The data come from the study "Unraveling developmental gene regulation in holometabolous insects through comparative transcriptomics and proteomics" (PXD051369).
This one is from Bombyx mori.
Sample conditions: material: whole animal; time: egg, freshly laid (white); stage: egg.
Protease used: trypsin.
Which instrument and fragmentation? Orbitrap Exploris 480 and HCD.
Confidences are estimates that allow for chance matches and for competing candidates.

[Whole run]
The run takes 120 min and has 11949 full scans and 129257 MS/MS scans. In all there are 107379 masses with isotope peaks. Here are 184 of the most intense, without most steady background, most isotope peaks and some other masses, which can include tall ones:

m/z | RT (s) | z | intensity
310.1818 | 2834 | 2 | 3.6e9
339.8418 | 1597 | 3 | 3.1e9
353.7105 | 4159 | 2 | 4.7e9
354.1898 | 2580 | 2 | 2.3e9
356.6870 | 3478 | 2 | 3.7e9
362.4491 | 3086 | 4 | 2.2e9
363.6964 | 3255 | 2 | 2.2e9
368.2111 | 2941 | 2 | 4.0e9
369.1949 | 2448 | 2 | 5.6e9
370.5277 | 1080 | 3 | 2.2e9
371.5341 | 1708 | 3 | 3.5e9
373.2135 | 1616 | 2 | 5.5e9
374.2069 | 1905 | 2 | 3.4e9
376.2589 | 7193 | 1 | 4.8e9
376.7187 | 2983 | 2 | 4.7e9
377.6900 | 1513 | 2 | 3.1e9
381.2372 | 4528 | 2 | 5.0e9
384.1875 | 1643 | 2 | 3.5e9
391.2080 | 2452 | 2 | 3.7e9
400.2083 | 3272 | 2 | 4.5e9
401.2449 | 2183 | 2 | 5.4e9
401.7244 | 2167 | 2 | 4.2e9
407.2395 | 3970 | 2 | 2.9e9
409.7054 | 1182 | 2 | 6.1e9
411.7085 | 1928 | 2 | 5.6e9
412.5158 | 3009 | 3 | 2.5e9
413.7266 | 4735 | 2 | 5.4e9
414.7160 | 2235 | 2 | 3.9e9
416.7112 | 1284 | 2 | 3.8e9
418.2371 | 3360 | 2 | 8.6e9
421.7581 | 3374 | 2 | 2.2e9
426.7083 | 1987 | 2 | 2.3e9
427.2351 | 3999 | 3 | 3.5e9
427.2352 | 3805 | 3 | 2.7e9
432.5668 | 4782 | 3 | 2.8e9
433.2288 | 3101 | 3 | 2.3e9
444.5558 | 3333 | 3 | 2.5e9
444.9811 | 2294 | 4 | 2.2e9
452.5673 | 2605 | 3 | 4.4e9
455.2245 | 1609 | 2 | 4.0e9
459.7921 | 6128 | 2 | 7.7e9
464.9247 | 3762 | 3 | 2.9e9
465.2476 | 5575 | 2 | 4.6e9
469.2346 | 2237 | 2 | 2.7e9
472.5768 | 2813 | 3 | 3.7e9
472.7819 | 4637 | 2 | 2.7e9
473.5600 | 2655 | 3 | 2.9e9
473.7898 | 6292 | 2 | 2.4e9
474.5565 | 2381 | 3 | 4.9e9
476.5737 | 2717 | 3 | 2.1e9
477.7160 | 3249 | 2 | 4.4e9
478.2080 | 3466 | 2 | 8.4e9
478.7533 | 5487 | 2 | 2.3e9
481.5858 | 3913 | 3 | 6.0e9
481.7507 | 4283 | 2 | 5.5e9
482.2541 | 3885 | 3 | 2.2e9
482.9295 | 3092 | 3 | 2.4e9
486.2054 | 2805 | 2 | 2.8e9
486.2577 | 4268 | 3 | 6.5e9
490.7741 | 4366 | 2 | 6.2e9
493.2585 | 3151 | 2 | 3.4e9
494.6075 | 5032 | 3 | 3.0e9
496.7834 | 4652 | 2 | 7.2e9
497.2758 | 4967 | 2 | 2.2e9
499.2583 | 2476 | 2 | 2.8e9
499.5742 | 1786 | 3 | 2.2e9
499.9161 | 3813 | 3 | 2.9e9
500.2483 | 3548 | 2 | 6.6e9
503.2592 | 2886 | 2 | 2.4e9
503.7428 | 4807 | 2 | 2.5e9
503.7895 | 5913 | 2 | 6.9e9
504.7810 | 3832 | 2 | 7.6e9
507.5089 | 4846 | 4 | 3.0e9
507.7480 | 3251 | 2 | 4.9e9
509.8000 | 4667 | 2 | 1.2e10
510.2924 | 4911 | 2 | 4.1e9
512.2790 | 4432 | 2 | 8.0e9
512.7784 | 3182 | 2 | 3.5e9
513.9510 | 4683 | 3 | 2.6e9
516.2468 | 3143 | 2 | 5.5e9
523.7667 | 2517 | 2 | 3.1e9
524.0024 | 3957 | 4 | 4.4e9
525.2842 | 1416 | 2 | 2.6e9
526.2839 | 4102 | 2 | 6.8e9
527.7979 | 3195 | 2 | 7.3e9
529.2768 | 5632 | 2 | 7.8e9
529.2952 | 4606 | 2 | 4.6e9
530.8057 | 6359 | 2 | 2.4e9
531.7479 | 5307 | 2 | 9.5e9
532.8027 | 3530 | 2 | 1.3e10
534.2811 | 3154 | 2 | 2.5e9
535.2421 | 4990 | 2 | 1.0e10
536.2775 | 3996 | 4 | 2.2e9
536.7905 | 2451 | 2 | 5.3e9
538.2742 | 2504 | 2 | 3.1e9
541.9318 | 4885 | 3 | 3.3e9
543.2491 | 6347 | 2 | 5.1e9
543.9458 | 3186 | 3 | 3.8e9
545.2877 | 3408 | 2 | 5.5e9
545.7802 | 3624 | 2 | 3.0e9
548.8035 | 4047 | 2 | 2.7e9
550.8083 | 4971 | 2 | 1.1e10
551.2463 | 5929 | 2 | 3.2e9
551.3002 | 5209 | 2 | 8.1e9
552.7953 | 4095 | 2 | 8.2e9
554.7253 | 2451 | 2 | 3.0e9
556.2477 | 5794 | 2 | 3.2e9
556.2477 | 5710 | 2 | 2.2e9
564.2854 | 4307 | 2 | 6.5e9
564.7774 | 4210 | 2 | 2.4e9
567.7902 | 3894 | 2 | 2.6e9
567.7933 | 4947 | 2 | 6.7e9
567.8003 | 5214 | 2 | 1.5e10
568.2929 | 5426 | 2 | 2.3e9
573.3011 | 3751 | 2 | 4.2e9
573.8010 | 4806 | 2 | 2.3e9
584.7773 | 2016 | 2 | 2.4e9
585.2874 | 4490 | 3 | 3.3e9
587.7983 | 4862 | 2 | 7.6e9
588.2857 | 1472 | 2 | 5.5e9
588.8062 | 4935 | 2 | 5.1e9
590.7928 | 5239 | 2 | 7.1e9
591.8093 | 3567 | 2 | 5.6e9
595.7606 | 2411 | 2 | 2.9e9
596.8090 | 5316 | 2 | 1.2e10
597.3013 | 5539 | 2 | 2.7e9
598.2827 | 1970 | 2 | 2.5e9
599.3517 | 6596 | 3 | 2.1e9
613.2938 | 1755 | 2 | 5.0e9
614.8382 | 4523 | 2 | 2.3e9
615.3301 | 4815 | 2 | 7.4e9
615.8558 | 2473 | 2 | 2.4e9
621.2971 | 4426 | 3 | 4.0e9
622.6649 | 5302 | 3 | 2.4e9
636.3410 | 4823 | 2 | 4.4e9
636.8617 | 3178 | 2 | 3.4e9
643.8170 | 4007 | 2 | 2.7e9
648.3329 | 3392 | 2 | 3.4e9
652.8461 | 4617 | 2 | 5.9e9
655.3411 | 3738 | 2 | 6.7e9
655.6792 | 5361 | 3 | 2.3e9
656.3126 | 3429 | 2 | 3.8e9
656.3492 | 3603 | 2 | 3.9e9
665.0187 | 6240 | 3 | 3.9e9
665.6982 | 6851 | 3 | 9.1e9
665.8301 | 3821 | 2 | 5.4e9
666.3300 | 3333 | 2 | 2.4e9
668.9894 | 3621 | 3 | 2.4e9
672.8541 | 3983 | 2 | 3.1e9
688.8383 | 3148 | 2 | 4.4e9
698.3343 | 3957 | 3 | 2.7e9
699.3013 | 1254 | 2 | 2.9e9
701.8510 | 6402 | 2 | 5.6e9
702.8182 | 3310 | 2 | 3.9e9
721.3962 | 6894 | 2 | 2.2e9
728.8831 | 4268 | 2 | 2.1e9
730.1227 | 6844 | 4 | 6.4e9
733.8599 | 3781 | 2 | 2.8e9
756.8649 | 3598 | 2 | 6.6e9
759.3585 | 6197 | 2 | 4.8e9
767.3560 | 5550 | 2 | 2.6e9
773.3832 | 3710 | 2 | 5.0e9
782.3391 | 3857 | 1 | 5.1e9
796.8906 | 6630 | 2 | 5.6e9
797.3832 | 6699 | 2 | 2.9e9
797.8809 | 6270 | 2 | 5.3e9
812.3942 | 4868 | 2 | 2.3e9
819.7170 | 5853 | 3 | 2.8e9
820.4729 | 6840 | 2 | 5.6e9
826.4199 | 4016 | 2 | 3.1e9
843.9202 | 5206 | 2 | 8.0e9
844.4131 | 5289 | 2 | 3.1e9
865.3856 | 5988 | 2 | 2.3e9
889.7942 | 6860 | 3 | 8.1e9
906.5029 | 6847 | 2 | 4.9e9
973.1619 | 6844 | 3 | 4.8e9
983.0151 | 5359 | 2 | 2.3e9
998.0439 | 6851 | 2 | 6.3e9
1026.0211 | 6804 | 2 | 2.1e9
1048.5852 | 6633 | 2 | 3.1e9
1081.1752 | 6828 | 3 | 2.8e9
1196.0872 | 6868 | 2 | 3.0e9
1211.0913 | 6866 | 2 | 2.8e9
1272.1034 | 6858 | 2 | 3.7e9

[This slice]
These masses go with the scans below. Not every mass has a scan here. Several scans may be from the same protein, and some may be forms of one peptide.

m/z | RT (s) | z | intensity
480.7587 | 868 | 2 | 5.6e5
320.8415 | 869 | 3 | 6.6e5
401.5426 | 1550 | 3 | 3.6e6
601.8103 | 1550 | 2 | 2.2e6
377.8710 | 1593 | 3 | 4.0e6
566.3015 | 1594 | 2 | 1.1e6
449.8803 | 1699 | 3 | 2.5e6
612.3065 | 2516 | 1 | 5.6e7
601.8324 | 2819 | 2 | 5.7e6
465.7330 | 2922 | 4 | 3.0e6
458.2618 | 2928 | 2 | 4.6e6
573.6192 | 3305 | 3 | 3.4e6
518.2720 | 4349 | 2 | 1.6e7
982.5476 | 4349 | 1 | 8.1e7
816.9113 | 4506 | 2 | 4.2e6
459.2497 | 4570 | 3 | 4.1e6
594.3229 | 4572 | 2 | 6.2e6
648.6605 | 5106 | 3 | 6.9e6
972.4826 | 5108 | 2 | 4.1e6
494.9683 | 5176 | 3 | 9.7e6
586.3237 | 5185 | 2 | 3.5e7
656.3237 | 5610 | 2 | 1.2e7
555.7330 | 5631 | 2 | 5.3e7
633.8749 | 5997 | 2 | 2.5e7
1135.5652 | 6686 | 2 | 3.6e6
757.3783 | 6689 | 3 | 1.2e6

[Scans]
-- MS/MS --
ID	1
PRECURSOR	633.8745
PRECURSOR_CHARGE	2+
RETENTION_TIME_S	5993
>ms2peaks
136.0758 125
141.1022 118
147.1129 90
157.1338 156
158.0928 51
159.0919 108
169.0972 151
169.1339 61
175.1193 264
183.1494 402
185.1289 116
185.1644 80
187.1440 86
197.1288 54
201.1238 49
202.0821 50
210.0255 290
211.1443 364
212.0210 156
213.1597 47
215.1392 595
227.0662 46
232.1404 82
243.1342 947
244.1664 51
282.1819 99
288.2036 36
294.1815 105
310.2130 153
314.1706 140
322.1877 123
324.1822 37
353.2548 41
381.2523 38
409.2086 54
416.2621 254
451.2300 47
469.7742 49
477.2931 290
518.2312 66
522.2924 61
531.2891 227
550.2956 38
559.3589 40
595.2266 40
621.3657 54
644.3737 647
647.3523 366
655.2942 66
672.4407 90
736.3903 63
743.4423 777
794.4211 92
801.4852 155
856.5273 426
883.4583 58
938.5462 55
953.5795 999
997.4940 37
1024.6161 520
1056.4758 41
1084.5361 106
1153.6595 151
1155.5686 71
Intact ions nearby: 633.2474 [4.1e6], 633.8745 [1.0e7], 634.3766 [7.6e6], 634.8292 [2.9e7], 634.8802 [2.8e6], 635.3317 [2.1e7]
Peptide call: IEAPLVLDQLR
Probability: 99%
Protein: Myosin heavy chain, non-muscle (A0A8R2QZ99)
Fragment annotation: 141.1022 [int(AP-CO)] | 158.0928 [y1-NH3] | 169.0972 [int(AP)] | 175.1193 [y1] | 183.1494 [int(PL-CO)] | 185.1644 [int(LV-CO)] | 211.1443 [int(PL)] | 213.1597 [int(LV)] | 215.1392 [a2] | 243.1342 [b2] | 282.1819 [int(APL)] | 288.2036 [y2] | 310.2130 [int(PLV)] | 314.1706 [b3] | 381.2523 [int(APLV)] | 416.2621 [y3] | 477.2931 [y8^2] | 531.2891 [y4] | 644.3737 [y5] | 743.4423 [y6] | 856.5273 [y7] | 953.5795 [y8] | 1024.6161 [y9] | 1153.6595 [y10]
Likely also present: IASNFDVLDFK, 2+, precursor 634.83. Ions: 147.1129 [y1] | 185.1289 [b2] | 294.1815 [y2] | 409.2086 [y3] | 522.2924 [y4] | 621.3657 [y5] | 736.3903 [y6] | 883.4583 [y7] | 997.4940 [y8] | 1084.5361 [y9] | 1155.5686 [y10]

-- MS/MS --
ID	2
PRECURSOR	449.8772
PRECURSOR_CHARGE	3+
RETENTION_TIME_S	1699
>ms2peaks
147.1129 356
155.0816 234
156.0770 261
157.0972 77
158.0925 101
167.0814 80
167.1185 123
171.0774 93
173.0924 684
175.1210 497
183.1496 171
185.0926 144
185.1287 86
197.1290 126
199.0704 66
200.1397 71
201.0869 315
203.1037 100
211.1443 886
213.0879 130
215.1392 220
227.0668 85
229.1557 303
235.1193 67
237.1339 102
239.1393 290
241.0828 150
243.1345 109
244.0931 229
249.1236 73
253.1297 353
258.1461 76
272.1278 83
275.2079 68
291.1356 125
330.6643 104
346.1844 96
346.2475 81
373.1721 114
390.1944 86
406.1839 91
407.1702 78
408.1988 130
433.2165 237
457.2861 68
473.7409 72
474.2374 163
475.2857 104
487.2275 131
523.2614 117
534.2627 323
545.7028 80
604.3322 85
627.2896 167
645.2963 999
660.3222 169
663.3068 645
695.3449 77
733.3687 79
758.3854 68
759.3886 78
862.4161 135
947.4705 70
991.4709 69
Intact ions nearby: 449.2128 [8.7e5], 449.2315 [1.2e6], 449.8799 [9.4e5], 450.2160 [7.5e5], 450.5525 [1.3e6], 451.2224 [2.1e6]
Peptide call: DQLEEEEEAKK
Probability: 90%
Protein: Myosin heavy chain, non-muscle (A0A8R2QZ99)
Fragment annotation: 147.1129 [y1] | 227.0668 [b2-NH3] | 244.0931 [b2] | 275.2079 [y2] | 346.2475 [y3] | 475.2857 [y4] | 487.2275 [y8-H2O^2] | 604.3322 [y5] | 733.3687 [y6] | 862.4161 [y7] | 991.4709 [y8]

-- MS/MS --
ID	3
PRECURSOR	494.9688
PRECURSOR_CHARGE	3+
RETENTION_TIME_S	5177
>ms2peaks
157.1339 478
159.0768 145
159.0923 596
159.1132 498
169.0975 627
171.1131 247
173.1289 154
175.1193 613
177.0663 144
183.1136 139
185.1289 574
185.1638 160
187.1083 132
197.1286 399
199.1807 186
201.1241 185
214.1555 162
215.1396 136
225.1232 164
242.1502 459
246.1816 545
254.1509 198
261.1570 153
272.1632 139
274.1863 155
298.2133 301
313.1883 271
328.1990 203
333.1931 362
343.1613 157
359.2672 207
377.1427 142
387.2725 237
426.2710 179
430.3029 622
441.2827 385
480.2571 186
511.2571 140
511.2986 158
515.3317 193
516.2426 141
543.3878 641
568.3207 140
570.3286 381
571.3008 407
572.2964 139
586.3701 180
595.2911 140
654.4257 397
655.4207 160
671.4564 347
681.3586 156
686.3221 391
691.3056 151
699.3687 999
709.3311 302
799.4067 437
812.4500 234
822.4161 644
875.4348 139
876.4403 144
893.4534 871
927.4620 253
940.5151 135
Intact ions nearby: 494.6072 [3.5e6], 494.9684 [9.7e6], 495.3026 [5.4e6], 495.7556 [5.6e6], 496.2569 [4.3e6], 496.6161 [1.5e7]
Peptide call: KAQLEELQIALVK
Probability: 99%
Protein: Myosin heavy chain, non-muscle (A0A8R2QZ99)
Fragment annotation: 183.1136 [b2-NH3] | 246.1816 [y2] | 298.2133 [int(IAL)] | 313.1883 [int(AQL)] | 328.1990 [b3] | 359.2672 [y3] | 426.2710 [int(LQIA)] | 430.3029 [y4] | 441.2827 [b4] | 543.3878 [y5] | 570.3286 [b5] | 654.4257 [y6-NH3] | 681.3586 [b6-H2O] | 699.3687 [b6] | 812.4500 [b7] | 940.5151 [b8]

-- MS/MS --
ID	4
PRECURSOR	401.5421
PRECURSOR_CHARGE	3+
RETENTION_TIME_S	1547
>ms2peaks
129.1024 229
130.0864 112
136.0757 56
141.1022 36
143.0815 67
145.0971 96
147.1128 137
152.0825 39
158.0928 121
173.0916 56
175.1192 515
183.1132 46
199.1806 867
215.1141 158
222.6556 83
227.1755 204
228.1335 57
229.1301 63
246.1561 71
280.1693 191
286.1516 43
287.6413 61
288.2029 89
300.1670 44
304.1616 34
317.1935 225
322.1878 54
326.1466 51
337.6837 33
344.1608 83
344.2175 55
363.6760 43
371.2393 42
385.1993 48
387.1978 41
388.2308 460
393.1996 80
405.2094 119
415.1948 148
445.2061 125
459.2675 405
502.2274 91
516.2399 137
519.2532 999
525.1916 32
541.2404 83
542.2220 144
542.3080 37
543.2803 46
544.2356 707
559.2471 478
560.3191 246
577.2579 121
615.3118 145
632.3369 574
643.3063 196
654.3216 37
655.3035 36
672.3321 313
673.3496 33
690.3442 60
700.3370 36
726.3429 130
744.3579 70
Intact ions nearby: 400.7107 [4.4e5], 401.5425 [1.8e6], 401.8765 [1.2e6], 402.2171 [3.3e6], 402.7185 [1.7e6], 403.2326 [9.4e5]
Peptide call: REEEVTAAAAR
Probability: 99%
Protein: Myosin heavy chain, non-muscle (A0A8R2QZ99)
Fragment annotation: 158.0928 [y1-NH3] | 175.1192 [y1] | 229.1301 [y2-NH3] | 246.1561 [y2] | 286.1516 [b2] | 300.1670 [y3-NH3] | 317.1935 [y3] | 363.6760 [b6-H2O^2] | 387.1978 [a3] | 388.2308 [y4] | 415.1948 [b3] | 459.2675 [y5] | 516.2399 [a4] | 542.3080 [y6-H2O] | 544.2356 [b4] | 560.3191 [y6] | 615.3118 [a5] | 643.3063 [b5] | 726.3429 [b6-H2O] | 744.3579 [b6]

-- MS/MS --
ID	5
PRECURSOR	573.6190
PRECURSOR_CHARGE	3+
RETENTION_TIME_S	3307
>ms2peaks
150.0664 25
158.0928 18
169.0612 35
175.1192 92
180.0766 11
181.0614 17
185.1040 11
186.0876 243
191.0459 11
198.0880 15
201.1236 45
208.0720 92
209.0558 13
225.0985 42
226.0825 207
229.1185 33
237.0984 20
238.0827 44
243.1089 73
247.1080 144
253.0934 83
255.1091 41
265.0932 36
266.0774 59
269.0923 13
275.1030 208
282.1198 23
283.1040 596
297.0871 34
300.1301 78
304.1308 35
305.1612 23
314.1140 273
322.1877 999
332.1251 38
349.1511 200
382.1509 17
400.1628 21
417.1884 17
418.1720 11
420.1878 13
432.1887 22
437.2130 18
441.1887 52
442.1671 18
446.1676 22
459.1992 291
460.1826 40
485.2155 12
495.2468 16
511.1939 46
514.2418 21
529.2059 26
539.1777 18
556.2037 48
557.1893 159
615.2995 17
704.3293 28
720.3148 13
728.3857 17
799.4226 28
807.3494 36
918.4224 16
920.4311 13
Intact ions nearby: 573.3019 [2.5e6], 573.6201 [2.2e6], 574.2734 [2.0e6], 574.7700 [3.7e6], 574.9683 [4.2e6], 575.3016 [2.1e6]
Peptide call: KLEEDLALSDDTNQK
Probability: 90%
Protein: Myosin heavy chain, non-muscle (A0A8R2QZ99)
Fragment annotation: 615.2995 [b5] | 720.3148 [y6] | 728.3857 [b6] | 799.4226 [b7] | 807.3494 [y7] | 920.4311 [y8]

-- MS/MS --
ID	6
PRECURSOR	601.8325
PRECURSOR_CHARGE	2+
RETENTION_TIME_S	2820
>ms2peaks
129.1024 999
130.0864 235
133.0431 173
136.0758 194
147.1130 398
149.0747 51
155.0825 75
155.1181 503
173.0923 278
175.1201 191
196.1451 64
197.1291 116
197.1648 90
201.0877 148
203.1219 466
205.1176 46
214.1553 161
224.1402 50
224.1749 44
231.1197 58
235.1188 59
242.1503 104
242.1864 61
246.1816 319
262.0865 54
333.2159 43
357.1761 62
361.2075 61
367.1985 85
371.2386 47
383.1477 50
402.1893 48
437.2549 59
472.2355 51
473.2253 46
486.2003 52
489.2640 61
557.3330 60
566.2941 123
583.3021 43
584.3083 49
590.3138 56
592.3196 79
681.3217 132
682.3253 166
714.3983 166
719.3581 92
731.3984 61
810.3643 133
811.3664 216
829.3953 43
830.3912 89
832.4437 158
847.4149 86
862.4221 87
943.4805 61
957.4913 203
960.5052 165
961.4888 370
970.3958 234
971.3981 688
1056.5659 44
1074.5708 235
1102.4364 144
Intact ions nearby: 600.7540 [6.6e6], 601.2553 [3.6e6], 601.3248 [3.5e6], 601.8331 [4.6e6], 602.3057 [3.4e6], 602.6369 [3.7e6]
Peptide call: KLETELQDVK
Probability: 99%
Protein: Myosin heavy chain, non-muscle (A0A8R2QZ99)
Fragment annotation: 129.1024 [y1-H2O] | 130.0864 [y1-NH3] | 147.1130 [y1] | 224.1749 [b2-H2O] | 242.1864 [b2] | 246.1816 [y2] | 357.1761 [int(LQD)] | 361.2075 [y3] | 472.2355 [y4-NH3] | 473.2253 [int(LETE)] | 489.2640 [y4] | 583.3021 [b5-H2O] | 714.3983 [b6] | 731.3984 [y6] | 832.4437 [y7] | 943.4805 [y8-H2O] | 957.4913 [b8] | 961.4888 [y8] | 1056.5659 [b9] | 1074.5708 [y9]
Likely also present: VMC[Carbamidomethyl]EDEYVR, 2+, precursor 600.76. Ions: 175.1201 [y1] | 437.2549 [y3] | 566.2941 [y4] | 681.3217 [y5] | 810.3643 [y6] | 970.3958 [y7]

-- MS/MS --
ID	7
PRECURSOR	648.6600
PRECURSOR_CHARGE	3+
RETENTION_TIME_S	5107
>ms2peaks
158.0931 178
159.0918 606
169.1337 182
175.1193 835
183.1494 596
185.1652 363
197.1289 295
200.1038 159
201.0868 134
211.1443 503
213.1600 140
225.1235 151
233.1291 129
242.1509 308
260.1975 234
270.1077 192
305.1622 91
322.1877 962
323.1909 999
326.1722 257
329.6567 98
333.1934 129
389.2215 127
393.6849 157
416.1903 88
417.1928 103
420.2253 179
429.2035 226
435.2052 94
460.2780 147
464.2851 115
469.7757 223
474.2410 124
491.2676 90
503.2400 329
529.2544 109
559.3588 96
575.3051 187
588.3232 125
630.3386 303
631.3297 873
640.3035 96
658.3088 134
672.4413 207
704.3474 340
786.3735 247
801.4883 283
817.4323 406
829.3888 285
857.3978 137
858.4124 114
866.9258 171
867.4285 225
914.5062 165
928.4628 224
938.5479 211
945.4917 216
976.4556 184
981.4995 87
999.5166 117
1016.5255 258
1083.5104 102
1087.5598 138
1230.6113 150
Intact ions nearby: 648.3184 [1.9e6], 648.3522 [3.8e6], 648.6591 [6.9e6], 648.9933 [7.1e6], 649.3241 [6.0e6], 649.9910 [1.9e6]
Peptide call: LQSEAEQAAAQLEDAELK
Probability: 99%
Protein: Myosin heavy chain, non-muscle (A0A8R2QZ99)
Fragment annotation: 225.1235 [b2-NH3] | 242.1509 [b2] | 260.1975 [y2] | 460.2780 [y4] | 575.3051 [y5] | 658.3088 [b6] | 704.3474 [y6] | 817.4323 [y7] | 857.3978 [b8] | 928.4628 [y8-NH3] | 945.4917 [y8] | 1016.5255 [y9] | 1087.5598 [y10]
Likely also present: GNWHELAILSR, 2+, precursor 648.35. Ions: 175.1193 [y1] | 559.3588 [y5] | 672.4413 [y6] | 801.4883 [y7] | 938.5479 [y8]

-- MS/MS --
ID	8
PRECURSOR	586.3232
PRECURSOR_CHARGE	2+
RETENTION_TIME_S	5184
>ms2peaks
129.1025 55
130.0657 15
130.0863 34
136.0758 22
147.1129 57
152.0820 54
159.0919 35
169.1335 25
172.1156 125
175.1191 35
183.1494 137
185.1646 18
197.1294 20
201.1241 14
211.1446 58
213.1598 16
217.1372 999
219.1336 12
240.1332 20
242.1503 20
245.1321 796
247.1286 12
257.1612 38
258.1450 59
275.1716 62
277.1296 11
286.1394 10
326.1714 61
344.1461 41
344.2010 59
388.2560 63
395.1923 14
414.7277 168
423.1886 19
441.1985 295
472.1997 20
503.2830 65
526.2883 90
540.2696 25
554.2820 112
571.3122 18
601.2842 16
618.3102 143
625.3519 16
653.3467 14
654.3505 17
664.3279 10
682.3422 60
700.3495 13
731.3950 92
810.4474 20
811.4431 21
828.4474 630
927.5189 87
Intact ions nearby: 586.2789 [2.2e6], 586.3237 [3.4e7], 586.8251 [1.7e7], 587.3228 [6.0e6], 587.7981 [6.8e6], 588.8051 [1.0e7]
Peptide call: MLVPIDDIQK
Probability: 99%
Protein: Myosin heavy chain, non-muscle (A0A8R2QZ99)
Fragment annotation: 129.1025 [y1-H2O] | 130.0863 [y1-NH3] | 147.1129 [y1] | 169.1335 [int(VP-CO)] | 183.1494 [int(PI-CO)] | 185.1646 [int(LV-CO)] | 197.1294 [int(VP)] | 211.1446 [int(PI)] | 213.1598 [int(LV)] | 217.1372 [a2] | 242.1503 [int(IQ)] | 245.1321 [b2] | 257.1612 [y2-H2O] | 258.1450 [y2-NH3] | 275.1716 [y2] | 326.1714 [int(PID)] | 344.1461 [int(IDD)] | 344.2010 [b3] | 388.2560 [y3] | 414.7277 [y7^2] | 441.1985 [int(PIDD)] | 503.2830 [y4] | 554.2820 [int(PIDDI)] | 601.2842 [y5-NH3] | 618.3102 [y5] | 682.3422 [int(PIDDIQ)] | 731.3950 [y6] | 828.4474 [y7] | 927.5189 [y8]

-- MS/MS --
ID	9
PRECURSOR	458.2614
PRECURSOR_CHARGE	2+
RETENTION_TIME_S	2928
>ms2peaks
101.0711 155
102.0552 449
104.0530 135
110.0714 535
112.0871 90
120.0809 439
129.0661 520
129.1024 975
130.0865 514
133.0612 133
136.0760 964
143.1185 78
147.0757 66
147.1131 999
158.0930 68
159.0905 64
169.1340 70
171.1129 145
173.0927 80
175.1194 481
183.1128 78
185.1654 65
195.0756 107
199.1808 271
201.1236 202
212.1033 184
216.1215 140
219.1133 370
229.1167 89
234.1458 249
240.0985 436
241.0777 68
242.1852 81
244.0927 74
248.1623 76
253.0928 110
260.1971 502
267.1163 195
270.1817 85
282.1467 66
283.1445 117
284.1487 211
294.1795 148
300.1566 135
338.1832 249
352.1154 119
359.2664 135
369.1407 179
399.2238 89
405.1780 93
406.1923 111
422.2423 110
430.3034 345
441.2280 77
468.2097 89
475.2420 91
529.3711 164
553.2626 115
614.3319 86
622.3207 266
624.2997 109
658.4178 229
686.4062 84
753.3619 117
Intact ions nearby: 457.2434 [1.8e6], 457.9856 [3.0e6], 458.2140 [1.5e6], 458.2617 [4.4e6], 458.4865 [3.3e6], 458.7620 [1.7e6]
Peptide call: EQEVAVLK
Probability: 98%
Protein: Myosin heavy chain, non-muscle (A0A8R2QZ99)
Fragment annotation: 101.0711 [Q immonium] | 102.0552 [a1] | 129.1024 [y1-H2O] | 130.0865 [y1-NH3] | 147.1131 [y1] | 240.0985 [b2-H2O] | 242.1852 [y2-H2O] | 260.1971 [y2] | 270.1817 [int(VAV)] | 282.1467 [int(EVA-H2O)] | 300.1566 [int(EVA)] | 359.2664 [y3] | 369.1407 [b3-H2O] | 399.2238 [int(EVAV)] | 430.3034 [y4] | 468.2097 [b4-H2O] | 529.3711 [y5] | 658.4178 [y6]

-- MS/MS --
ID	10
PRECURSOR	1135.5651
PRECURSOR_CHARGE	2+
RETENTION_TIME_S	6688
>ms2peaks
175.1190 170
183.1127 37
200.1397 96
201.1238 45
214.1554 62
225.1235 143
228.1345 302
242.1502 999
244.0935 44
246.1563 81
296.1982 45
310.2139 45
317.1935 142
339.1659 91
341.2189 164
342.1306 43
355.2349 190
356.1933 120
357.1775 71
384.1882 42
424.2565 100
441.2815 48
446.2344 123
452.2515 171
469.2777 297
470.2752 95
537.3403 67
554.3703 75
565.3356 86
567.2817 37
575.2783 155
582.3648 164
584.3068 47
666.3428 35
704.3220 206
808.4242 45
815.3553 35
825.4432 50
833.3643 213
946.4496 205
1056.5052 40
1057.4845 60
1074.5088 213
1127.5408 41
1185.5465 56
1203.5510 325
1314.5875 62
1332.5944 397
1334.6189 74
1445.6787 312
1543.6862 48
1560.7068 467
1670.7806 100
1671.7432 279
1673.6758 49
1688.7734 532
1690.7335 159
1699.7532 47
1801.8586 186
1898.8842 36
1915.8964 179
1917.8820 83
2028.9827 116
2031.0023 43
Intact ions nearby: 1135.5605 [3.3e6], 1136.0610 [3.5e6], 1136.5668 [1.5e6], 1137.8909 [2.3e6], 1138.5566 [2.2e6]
Peptide call: LQLNIQDLEEQLEEEEAAR
Probability: 99%
Protein: Myosin heavy chain, non-muscle (A0A8R2QZ99)
Fragment annotation: 175.1190 [y1] | 200.1397 [int(LN-CO)] | 214.1554 [a2] | 225.1235 [b2-NH3] | 228.1345 [int(LN)] | 242.1502 [b2] | 244.0935 [int(QD)] | 246.1563 [y2] | 317.1935 [y3] | 341.2189 [int(LNI)] | 355.2349 [b3] | 356.1933 [int(QLN)] | 357.1775 [int(IQD)] | 441.2815 [a4] | 446.2344 [y4] | 452.2515 [b4-NH3] | 469.2777 [b4] | 554.3703 [a5] | 565.3356 [b5-NH3] | 575.2783 [y5] | 582.3648 [b5] | 704.3220 [y6] | 808.4242 [b7-NH3] | 815.3553 [y7-H2O] | 825.4432 [b7] | 833.3643 [y7] | 946.4496 [y8] | 1056.5052 [y9-H2O] | 1057.4845 [y9-NH3] | 1074.5088 [y9] | 1185.5465 [y10-H2O] | 1203.5510 [y10] | 1314.5875 [y11-H2O] | 1332.5944 [y11] | 1445.6787 [y12] | 1543.6862 [y13-NH3] | 1560.7068 [y13] | 1671.7432 [y14-NH3] | 1688.7734 [y14] | 1801.8586 [y15] | 1915.8964 [y16] | 2028.9827 [y17]

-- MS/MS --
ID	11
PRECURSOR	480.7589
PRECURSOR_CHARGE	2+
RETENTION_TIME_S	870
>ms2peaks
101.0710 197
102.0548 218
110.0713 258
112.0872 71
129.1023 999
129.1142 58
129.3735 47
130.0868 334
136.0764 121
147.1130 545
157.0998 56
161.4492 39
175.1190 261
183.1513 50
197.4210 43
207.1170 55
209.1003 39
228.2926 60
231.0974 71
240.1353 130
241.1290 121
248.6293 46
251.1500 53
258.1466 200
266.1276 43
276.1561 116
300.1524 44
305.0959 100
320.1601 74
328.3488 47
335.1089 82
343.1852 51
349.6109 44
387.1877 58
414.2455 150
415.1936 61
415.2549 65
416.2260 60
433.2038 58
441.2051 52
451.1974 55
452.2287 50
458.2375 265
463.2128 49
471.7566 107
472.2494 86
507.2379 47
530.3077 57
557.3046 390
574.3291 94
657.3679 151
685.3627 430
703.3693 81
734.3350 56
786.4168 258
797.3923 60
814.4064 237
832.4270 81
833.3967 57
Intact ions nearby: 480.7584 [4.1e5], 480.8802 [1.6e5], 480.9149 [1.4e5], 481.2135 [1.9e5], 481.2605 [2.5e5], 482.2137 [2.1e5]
Peptide call: TRAEVQEK
Probability: 80%
Protein: Myosin heavy chain, non-muscle (A0A8R2QZ99), if the peptide is right
Fragment annotation: 101.0710 [Q immonium] | 102.0548 [E immonium] | 112.0872 [R-NH3 immonium] | 129.1023 [y1-H2O] | 129.1142 [R immonium] | 130.0868 [y1-NH3] | 147.1130 [y1] | 241.1290 [b2-NH3] | 258.1466 [y2-H2O] | 276.1561 [y2] | 343.1852 [b6^2] | 387.1877 [y3-NH3] | 441.2051 [b4-NH3] | 458.2375 [b4] | 471.7566 [prec-H2O^2] | 472.2494 [prec-NH3^2] | 557.3046 [b5] | 657.3679 [a6] | 685.3627 [b6] | 703.3693 [y6] | 786.4168 [a7] | 814.4064 [b7]

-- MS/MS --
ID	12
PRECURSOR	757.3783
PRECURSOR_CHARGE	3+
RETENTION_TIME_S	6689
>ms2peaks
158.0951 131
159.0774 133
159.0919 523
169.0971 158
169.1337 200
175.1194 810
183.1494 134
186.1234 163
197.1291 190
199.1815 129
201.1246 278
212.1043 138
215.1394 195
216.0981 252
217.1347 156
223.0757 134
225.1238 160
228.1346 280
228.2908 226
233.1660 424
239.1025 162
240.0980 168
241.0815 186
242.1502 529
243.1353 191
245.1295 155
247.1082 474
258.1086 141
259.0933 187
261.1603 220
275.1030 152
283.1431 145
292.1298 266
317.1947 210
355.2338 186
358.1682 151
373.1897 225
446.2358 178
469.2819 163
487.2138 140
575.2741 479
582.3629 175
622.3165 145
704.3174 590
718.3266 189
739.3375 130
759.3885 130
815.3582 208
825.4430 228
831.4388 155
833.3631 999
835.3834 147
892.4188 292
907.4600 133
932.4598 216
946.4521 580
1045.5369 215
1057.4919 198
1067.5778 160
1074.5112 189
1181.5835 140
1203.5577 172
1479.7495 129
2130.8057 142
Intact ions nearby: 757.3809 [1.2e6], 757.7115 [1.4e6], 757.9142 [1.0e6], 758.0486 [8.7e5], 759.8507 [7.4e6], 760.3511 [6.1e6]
The same neutral mass as scan 10, in a different charge state and at about the same time. Shared peaks include scan 10's y3, y4, y5, y6, y7, y8, y9 and y10.
Peptide call: LQLNIQDLEEQLEEEEAAR
Probability: 99%
Protein: Myosin heavy chain, non-muscle (A0A8R2QZ99)
Fragment annotation: 158.0951 [y1-NH3] | 175.1194 [y1] | 215.1394 [int(LE-CO)] | 225.1238 [b2-NH3] | 228.1346 [int(LN)] | 240.0980 [int(EQ-H2O)] | 241.0815 [int(EE-H2O)] | 242.1502 [b2] | 243.1353 [int(LE)] | 258.1086 [int(EQ)] | 259.0933 [int(EE)] | 317.1947 [y3] | 355.2338 [b3] | 446.2358 [y4] | 469.2819 [b4] | 575.2741 [y5] | 582.3629 [b5] | 704.3174 [y6] | 815.3582 [y7-H2O] | 825.4430 [b7] | 833.3631 [y7] | 892.4188 [y15-H2O^2] | 946.4521 [y8] | 1057.4919 [y9-NH3] | 1067.5778 [b9] | 1074.5112 [y9] | 1203.5577 [y10]

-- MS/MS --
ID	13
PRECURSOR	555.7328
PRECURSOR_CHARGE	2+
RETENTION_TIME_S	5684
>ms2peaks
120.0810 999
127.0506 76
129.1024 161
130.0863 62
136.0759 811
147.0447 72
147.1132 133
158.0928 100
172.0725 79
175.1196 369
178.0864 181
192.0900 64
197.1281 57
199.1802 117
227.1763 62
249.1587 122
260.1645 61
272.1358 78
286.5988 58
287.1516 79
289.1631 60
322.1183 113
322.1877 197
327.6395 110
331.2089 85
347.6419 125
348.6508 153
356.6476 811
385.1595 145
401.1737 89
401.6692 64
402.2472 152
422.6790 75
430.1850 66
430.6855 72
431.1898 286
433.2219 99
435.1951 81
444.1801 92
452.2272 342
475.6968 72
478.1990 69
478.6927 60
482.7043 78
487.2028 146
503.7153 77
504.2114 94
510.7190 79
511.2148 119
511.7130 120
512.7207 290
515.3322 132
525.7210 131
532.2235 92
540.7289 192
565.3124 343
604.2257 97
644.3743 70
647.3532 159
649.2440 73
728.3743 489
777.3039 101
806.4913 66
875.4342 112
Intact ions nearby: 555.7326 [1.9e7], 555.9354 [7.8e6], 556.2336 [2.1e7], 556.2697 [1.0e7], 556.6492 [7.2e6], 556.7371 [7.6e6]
Peptide call: unknown

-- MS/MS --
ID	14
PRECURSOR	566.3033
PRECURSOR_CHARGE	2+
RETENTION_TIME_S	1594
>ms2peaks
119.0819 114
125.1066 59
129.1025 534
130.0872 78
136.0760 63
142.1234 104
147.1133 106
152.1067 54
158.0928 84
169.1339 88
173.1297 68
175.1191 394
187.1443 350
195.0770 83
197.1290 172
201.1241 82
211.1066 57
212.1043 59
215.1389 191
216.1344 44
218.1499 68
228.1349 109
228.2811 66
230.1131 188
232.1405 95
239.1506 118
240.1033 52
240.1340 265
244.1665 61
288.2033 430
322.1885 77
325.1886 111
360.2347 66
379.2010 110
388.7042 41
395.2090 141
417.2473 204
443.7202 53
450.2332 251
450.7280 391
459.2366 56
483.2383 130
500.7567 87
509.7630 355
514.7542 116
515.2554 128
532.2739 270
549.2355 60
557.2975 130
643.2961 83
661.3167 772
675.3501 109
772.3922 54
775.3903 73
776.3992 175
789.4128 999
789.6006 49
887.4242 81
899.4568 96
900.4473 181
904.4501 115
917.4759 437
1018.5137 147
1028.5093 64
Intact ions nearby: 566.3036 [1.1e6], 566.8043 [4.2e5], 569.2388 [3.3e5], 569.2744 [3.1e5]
Peptide call: LTQKEDELR
Probability: 99%
Protein: Myosin heavy chain, non-muscle (A0A8R2QZ99)
Fragment annotation: 158.0928 [y1-NH3] | 175.1191 [y1] | 187.1443 [a2] | 197.1290 [b2-H2O] | 212.1043 [int(TQ-H2O)] | 215.1389 [b2] | 230.1131 [int(TQ)] | 288.2033 [y2] | 325.1886 [b3-H2O] | 395.2090 [y6^2] | 417.2473 [y3] | 450.2332 [y7-H2O^2] | 450.7280 [y7-NH3^2] | 459.2366 [y7^2] | 500.7567 [y8-H2O^2] | 509.7630 [y8^2] | 532.2739 [y4] | 557.2975 [prec-H2O^2] | 661.3167 [y5] | 772.3922 [y6-NH3] | 789.4128 [y6] | 899.4568 [y7-H2O] | 900.4473 [y7-NH3] | 917.4759 [y7] | 1018.5137 [y8]

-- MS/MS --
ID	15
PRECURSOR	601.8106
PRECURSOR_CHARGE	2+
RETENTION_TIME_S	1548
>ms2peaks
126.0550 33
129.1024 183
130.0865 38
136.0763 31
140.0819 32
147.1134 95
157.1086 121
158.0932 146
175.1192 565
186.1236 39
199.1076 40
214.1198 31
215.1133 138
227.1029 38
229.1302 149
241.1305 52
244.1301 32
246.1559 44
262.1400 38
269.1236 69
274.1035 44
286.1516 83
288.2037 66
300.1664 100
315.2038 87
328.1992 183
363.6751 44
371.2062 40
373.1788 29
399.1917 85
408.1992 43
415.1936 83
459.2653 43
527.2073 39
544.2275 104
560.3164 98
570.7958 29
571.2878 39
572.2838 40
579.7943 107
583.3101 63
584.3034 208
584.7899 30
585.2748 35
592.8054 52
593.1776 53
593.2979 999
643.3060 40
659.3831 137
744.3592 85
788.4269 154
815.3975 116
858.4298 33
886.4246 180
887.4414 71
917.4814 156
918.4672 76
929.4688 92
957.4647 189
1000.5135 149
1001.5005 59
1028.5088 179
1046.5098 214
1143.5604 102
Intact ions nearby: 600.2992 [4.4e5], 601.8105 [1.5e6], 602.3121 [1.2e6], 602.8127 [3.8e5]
The same neutral mass as scan 4, in a different charge state and at about the same time. Recurring here: scan 4's b2, b3, b5, b6, y1, y2, y5 and y6.
Peptide call: REEEVTAAAAR
Probability: 99%
Protein: Myosin heavy chain, non-muscle (A0A8R2QZ99)
Fragment annotation: 157.1086 [y1-H2O] | 158.0932 [y1-NH3] | 175.1192 [y1] | 214.1198 [int(AAA)] | 229.1302 [y2-NH3] | 244.1301 [int(TAA)] | 246.1559 [y2] | 269.1236 [b2-NH3] | 286.1516 [b2] | 300.1664 [y3-NH3] | 363.6751 [b6-H2O^2] | 371.2062 [y4-NH3] | 399.1917 [b7-H2O^2] | 408.1992 [b7^2] | 415.1936 [b3] | 459.2653 [y5] | 527.2073 [b4-NH3] | 560.3164 [y6] | 592.8054 [prec-H2O^2] | 593.2979 [prec-NH3^2] | 643.3060 [b5] | 659.3831 [y7] | 744.3592 [b6] | 788.4269 [y8] | 815.3975 [b7] | 858.4298 [a8] | 886.4246 [b8] | 917.4814 [y9] | 929.4688 [a9] | 957.4647 [b9] | 1000.5135 [a10] | 1028.5088 [b10] | 1046.5098 [y10]

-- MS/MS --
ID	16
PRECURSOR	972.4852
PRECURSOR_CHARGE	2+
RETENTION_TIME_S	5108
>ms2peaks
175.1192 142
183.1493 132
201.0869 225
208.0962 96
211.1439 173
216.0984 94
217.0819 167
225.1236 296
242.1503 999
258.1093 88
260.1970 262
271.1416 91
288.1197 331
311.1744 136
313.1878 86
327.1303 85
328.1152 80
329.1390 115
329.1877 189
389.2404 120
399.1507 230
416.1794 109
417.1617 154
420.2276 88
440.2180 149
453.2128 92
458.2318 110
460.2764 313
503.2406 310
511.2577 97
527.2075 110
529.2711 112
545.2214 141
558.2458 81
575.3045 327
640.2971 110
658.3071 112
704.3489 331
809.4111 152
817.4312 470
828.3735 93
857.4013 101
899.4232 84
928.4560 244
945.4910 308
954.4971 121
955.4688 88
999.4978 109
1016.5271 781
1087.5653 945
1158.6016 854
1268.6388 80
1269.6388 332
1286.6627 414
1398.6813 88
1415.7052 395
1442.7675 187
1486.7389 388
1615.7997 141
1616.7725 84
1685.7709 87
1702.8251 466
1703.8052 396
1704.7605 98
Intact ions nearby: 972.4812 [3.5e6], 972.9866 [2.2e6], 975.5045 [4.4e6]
The same neutral mass as scan 7, in a different charge state and at about the same time. Recurring here: scan 7's y2, y4, y5, y6, y7, y8, y9 and y10.
Peptide call: LQSEAEQAAAQLEDAELK
Probability: 99%
Protein: Myosin heavy chain, non-muscle (A0A8R2QZ99)
Fragment annotation: 201.0869 [int(EA)] | 216.0984 [int(QS)] | 217.0819 [int(SE)] | 225.1236 [b2-NH3] | 242.1503 [b2] | 258.1093 [int(EQ)] | 260.1970 [y2] | 271.1416 [int(QAA)] | 288.1197 [int(SEA)] | 311.1744 [b3-H2O] | 313.1878 [int(AQL)] | 389.2404 [y3] | 416.1794 [int(QSEA)] | 417.1617 [int(SEAE)] | 440.2180 [b4-H2O] | 460.2764 [y4] | 511.2577 [b5-H2O] | 575.3045 [y5] | 640.2971 [b6-H2O] | 658.3071 [b6] | 704.3489 [y6] | 817.4312 [y7] | 857.4013 [b8] | 928.4560 [y8-NH3] | 945.4910 [y8] | 999.4978 [y9-NH3] | 1016.5271 [y9] | 1087.5653 [y10] | 1158.6016 [y11] | 1269.6388 [y12-NH3] | 1286.6627 [y12] | 1398.6813 [y13-NH3] | 1415.7052 [y13] | 1486.7389 [y14] | 1702.8251 [y16]

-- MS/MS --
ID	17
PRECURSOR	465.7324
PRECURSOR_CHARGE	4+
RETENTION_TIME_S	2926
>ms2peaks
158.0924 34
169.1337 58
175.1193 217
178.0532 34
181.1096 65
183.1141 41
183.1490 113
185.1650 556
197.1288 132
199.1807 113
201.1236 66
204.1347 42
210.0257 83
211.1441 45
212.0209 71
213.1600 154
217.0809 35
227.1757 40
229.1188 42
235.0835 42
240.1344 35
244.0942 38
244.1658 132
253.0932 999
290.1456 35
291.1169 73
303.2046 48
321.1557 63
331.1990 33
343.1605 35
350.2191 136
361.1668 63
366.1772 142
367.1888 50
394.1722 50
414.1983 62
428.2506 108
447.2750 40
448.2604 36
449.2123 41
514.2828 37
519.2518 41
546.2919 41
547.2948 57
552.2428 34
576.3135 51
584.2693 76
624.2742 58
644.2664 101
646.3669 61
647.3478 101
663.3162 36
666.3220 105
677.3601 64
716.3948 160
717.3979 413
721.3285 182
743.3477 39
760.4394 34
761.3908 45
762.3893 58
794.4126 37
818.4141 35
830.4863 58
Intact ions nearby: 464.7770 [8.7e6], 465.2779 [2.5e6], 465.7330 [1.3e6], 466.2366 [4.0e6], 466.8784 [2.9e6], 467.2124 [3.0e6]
Peptide call: GERGDEVEVEIAESGKR
Probability: 90%
Protein: Myosin heavy chain, non-muscle (A0A8R2QZ99)
Fragment annotation: 158.0924 [y1-NH3] | 175.1193 [y1] | 447.2750 [y4] | 576.3135 [y5] | 644.2664 [b6] | 647.3478 [y6] | 743.3477 [b7] | 760.4394 [y7]

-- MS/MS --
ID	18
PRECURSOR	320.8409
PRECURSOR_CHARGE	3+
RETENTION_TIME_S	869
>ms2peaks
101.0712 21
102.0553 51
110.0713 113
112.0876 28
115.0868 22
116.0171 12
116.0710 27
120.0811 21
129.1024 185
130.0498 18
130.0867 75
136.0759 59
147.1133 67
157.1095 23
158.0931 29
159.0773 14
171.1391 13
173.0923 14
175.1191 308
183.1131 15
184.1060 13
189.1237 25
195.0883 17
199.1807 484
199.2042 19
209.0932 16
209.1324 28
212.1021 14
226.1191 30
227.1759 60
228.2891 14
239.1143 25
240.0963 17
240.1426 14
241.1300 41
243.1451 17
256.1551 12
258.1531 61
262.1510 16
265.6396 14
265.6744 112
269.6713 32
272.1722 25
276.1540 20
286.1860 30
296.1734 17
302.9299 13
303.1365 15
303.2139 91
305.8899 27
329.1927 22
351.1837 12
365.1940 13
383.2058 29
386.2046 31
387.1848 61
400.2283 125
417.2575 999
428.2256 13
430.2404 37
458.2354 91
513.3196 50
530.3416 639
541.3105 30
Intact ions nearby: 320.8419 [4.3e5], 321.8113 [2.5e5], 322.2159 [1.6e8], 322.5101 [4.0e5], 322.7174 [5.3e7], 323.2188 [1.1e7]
Peptide call: TRAEVQEK
Probability: 90%
Protein: Myosin heavy chain, non-muscle (A0A8R2QZ99)
Fragment annotation: 101.0712 [Q immonium] | 102.0553 [E immonium] | 112.0876 [R-NH3 immonium] | 129.1024 [y1-H2O] | 130.0867 [y1-NH3] | 147.1133 [y1] | 240.1426 [b2-H2O] | 241.1300 [b2-NH3] | 258.1531 [b2] | 276.1540 [y2] | 329.1927 [b3] | 386.2046 [y3-H2O] | 387.1848 [y3-NH3] | 430.2404 [y7^2] | 458.2354 [b4]

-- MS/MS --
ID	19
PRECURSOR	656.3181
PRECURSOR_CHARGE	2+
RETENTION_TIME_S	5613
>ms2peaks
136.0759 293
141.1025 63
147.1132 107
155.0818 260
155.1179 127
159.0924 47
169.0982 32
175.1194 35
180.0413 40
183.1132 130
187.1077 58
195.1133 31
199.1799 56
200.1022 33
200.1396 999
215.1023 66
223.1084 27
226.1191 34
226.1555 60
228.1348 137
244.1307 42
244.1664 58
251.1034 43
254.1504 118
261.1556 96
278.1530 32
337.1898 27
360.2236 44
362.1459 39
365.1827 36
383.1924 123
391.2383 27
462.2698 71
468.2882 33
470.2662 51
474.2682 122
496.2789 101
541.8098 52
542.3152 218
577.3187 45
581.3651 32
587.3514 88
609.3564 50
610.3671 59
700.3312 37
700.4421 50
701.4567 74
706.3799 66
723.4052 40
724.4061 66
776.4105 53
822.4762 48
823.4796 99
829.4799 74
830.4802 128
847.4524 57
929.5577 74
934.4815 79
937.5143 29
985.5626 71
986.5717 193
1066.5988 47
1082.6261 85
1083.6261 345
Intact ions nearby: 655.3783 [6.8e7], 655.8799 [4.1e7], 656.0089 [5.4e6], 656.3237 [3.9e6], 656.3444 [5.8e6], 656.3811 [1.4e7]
Peptide call: VDYSAAQWLMK
Probability: 90%
Protein: Myosin heavy chain, non-muscle (A0A8R2QZ99)
Fragment annotation: 136.0759 [Y immonium] | 147.1132 [y1] | 159.0924 [W immonium] | 187.1077 [a2] | 215.1023 [b2] | 278.1530 [y2] | 391.2383 [y3] | 577.3187 [y4] | 776.4105 [y6] | 847.4524 [y7] | 934.4815 [y8]

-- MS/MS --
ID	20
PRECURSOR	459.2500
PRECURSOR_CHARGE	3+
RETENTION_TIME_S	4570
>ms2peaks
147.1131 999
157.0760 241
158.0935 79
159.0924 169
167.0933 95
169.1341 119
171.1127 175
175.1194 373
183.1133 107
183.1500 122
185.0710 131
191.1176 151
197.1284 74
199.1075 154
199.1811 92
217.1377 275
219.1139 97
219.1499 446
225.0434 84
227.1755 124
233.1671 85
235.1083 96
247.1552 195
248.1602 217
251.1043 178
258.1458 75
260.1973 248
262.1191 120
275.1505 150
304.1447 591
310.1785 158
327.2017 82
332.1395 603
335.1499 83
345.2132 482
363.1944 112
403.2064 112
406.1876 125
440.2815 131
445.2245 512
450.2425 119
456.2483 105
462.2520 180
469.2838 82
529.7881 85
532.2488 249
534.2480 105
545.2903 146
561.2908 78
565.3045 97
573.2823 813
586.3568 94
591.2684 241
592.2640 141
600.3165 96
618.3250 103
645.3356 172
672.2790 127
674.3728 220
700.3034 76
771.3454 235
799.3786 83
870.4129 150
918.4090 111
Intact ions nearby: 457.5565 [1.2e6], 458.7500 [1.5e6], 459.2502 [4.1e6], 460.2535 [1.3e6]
Peptide call: VFAGGDHSFVVLK
Probability: 65%
Protein: HECT domain-containing protein (A0A8R2LWW8), if the peptide is right
Fragment annotation: 147.1131 [y1] | 219.1499 [a2] | 260.1973 [y2] | 529.7881 [y10^2] | 565.3045 [y11^2] | 771.3454 [b8] | 918.4090 [b9]

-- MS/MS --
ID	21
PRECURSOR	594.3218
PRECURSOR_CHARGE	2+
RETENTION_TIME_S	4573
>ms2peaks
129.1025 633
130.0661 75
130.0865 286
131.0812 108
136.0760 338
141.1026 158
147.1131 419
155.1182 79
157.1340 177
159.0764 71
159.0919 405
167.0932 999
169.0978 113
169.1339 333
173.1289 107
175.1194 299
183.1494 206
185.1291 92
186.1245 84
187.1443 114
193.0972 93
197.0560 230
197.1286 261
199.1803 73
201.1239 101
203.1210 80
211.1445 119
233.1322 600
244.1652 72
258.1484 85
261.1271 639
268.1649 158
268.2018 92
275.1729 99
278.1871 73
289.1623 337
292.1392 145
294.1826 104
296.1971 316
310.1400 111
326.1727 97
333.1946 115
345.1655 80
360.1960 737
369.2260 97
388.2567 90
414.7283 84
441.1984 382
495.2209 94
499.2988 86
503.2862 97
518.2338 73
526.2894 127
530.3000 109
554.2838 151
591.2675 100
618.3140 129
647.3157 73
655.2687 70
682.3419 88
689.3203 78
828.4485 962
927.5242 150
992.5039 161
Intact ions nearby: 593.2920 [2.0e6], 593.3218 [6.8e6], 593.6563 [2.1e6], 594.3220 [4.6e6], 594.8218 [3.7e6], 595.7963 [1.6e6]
Relative to scan 8, the neutral mass is about 16.00 Da heavier. Recurring here: scan 8's y1, y2, y3, y4, y5, y7, y7^2 and y8. Moved by the same mass: that scan's b2 to 261.1271, b3 to 360.1960.
Peptide call: M[Oxidation]LVPIDDIQK
Probability: 99%
Protein: Myosin heavy chain, non-muscle (A0A8R2QZ99)
Fragment annotation: 129.1025 [y1-H2O] | 130.0865 [y1-NH3] | 147.1131 [y1] | 197.1286 [b2-CH4SO] | 233.1322 [a2] | 258.1484 [y2-NH3] | 261.1271 [b2] | 275.1729 [y2] | 296.1971 [b3-CH4SO] | 326.1727 [int(PID)] | 360.1960 [b3] | 388.2567 [y3] | 414.7283 [y7^2] | 441.1984 [int(PIDD)] | 503.2862 [y4] | 554.2838 [int(PIDDI)] | 618.3140 [y5] | 682.3419 [int(PIDDIQ)] | 828.4485 [y7] | 927.5242 [y8]

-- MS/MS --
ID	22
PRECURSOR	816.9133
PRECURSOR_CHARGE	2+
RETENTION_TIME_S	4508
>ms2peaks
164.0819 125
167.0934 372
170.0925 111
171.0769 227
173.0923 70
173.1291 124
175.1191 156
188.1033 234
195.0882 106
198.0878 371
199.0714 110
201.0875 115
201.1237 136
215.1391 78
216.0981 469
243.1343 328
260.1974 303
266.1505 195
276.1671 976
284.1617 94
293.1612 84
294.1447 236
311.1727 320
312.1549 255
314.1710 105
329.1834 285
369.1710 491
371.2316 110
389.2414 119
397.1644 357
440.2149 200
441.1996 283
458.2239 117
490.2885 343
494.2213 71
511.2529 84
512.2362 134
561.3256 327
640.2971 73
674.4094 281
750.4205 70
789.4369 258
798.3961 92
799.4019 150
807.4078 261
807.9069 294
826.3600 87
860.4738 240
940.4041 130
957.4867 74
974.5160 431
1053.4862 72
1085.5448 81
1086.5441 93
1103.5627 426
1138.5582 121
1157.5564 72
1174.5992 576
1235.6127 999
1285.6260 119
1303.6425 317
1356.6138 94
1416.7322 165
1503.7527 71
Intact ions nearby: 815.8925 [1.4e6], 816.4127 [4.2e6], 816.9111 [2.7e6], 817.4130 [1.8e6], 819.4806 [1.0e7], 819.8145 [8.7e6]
Peptide call: QSLEAENADLATELK as its M+1 isotope
Probability: 99%
Protein: Myosin heavy chain, non-muscle (A0A8R2QZ99)
Fragment annotation: 173.0923 [int(AT)] | 173.1291 [int(SL-CO)] | 188.1033 [a2] | 198.0878 [b2-H2O] | 199.0714 [b2-NH3] | 201.0875 [int(EA)] | 201.1237 [int(SL)] | 215.1391 [int(LE-CO)] | 216.0981 [b2] | 243.1343 [int(LE)] | 260.1974 [y2] | 311.1727 [b3-H2O] | 312.1549 [b3-NH3] | 314.1710 [int(LEA)] | 329.1834 [b3] | 371.2316 [y3-H2O] | 389.2414 [y3] | 440.2149 [b4-H2O] | 441.1996 [b4-NH3] | 458.2239 [b4] | 490.2885 [y4] | 511.2529 [b5-H2O] | 512.2362 [b5-NH3] | 561.3256 [y5] | 640.2971 [b6-H2O] | 674.4094 [y6] | 789.4369 [y7] | 807.4078 [prec-H2O^2] | 807.9069 [prec-H2O^2 13C] | 826.3600 [b8-NH3] | 860.4738 [y8] | 940.4041 [b9-H2O] | 957.4867 [y9-NH3] | 974.5160 [y9] | 1053.4862 [b10-H2O] | 1085.5448 [y10-H2O] | 1086.5441 [y10-NH3] | 1103.5627 [y10] | 1174.5992 [y11] | 1285.6260 [y12-H2O] | 1303.6425 [y12] | 1416.7322 [y13] | 1503.7527 [y14]

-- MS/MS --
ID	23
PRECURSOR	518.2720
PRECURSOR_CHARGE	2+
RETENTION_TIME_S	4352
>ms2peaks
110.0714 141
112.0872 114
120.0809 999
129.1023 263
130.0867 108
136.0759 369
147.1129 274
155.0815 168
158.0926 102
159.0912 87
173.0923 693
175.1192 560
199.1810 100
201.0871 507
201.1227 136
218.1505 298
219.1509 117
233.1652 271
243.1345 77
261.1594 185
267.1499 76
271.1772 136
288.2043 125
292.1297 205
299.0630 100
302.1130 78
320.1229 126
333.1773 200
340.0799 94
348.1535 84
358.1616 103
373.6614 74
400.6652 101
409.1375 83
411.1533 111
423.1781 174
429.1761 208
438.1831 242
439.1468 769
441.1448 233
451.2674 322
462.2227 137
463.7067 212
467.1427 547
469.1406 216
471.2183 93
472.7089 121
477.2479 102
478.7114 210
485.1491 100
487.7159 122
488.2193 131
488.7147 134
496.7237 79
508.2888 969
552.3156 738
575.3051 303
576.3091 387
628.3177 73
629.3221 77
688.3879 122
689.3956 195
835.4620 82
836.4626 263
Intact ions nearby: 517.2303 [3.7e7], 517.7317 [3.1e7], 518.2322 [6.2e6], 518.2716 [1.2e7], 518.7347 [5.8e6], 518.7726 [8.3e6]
Peptide call: AEFILEDAK
Probability: 99%
Protein: Myosin heavy chain, non-muscle (A0A8R2QZ99)
Fragment annotation: 120.0809 [F immonium] | 129.1023 [y1-H2O] | 130.0867 [y1-NH3] | 147.1129 [y1] | 173.0923 [a2] | 201.0871 [b2] | 201.1227 [y2-NH3] | 218.1505 [y2] | 333.1773 [y3] | 348.1535 [b3] | 358.1616 [int(LED)] | 462.2227 [y4] | 575.3051 [y5] | 688.3879 [y6] | 835.4620 [y7]

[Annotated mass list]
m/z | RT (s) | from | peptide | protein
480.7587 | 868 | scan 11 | TRAEVQEK (uncertain) | Myosin heavy chain, non-muscle (A0A8R2QZ99), if the peptide is right
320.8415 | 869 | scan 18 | TRAEVQEK | Myosin heavy chain, non-muscle (A0A8R2QZ99)
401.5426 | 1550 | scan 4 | REEEVTAAAAR | Myosin heavy chain, non-muscle (A0A8R2QZ99)
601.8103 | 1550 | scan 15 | REEEVTAAAAR | Myosin heavy chain, non-muscle (A0A8R2QZ99)
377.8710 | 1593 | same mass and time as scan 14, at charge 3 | LTQKEDELR | Myosin heavy chain, non-muscle (A0A8R2QZ99)
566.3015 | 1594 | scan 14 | LTQKEDELR | Myosin heavy chain, non-muscle (A0A8R2QZ99)
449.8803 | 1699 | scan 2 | DQLEEEEEAKK | Myosin heavy chain, non-muscle (A0A8R2QZ99)
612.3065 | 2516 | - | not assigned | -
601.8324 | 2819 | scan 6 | KLETELQDVK | Myosin heavy chain, non-muscle (A0A8R2QZ99)
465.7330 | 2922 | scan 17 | GERGDEVEVEIAESGKR | Myosin heavy chain, non-muscle (A0A8R2QZ99)
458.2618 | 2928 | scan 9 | EQEVAVLK | Myosin heavy chain, non-muscle (A0A8R2QZ99)
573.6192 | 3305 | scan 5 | KLEEDLALSDDTNQK | Myosin heavy chain, non-muscle (A0A8R2QZ99)
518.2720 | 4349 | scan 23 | AEFILEDAK | Myosin heavy chain, non-muscle (A0A8R2QZ99)
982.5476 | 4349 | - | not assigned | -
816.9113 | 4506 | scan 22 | QSLEAENADLATELK as its M+1 isotope | Myosin heavy chain, non-muscle (A0A8R2QZ99)
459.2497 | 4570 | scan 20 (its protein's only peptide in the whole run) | VFAGGDHSFVVLK (uncertain) | HECT domain-containing protein (A0A8R2LWW8), if the peptide is right (rests on one peptide)
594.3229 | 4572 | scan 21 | M[Oxidation]LVPIDDIQK | Myosin heavy chain, non-muscle (A0A8R2QZ99)
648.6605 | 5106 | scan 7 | LQSEAEQAAAQLEDAELK | Myosin heavy chain, non-muscle (A0A8R2QZ99)
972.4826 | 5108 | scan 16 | LQSEAEQAAAQLEDAELK | Myosin heavy chain, non-muscle (A0A8R2QZ99)
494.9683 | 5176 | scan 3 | KAQLEELQIALVK | Myosin heavy chain, non-muscle (A0A8R2QZ99)
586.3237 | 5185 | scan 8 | MLVPIDDIQK | Myosin heavy chain, non-muscle (A0A8R2QZ99)
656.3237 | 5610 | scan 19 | VDYSAAQWLMK | Myosin heavy chain, non-muscle (A0A8R2QZ99)
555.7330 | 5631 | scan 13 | not assigned | -
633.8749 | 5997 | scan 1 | IEAPLVLDQLR | Myosin heavy chain, non-muscle (A0A8R2QZ99)
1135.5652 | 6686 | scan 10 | LQLNIQDLEEQLEEEEAAR | Myosin heavy chain, non-muscle (A0A8R2QZ99)
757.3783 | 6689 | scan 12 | LQLNIQDLEEQLEEEEAAR | Myosin heavy chain, non-muscle (A0A8R2QZ99)

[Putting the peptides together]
- Scans 1, 2, 3, 4, 5, 6, 7, 8, 9, 10, 12, 14, 15, 16, 17, 18, 19, 21, 22 and 23: 16 peptides of Myosin heavy chain, non-muscle (A0A8R2QZ99). These scans cover residues 52-78, 308-316, 591-601, 693-703, 857-865, 951-969, 985-999, 1062-1071, 1078-1101, 1176-1183, 1230-1244, 1277-1284, 1288-1305 and 1353-1363 of its 1976 residues. Scan 11 may belong here too.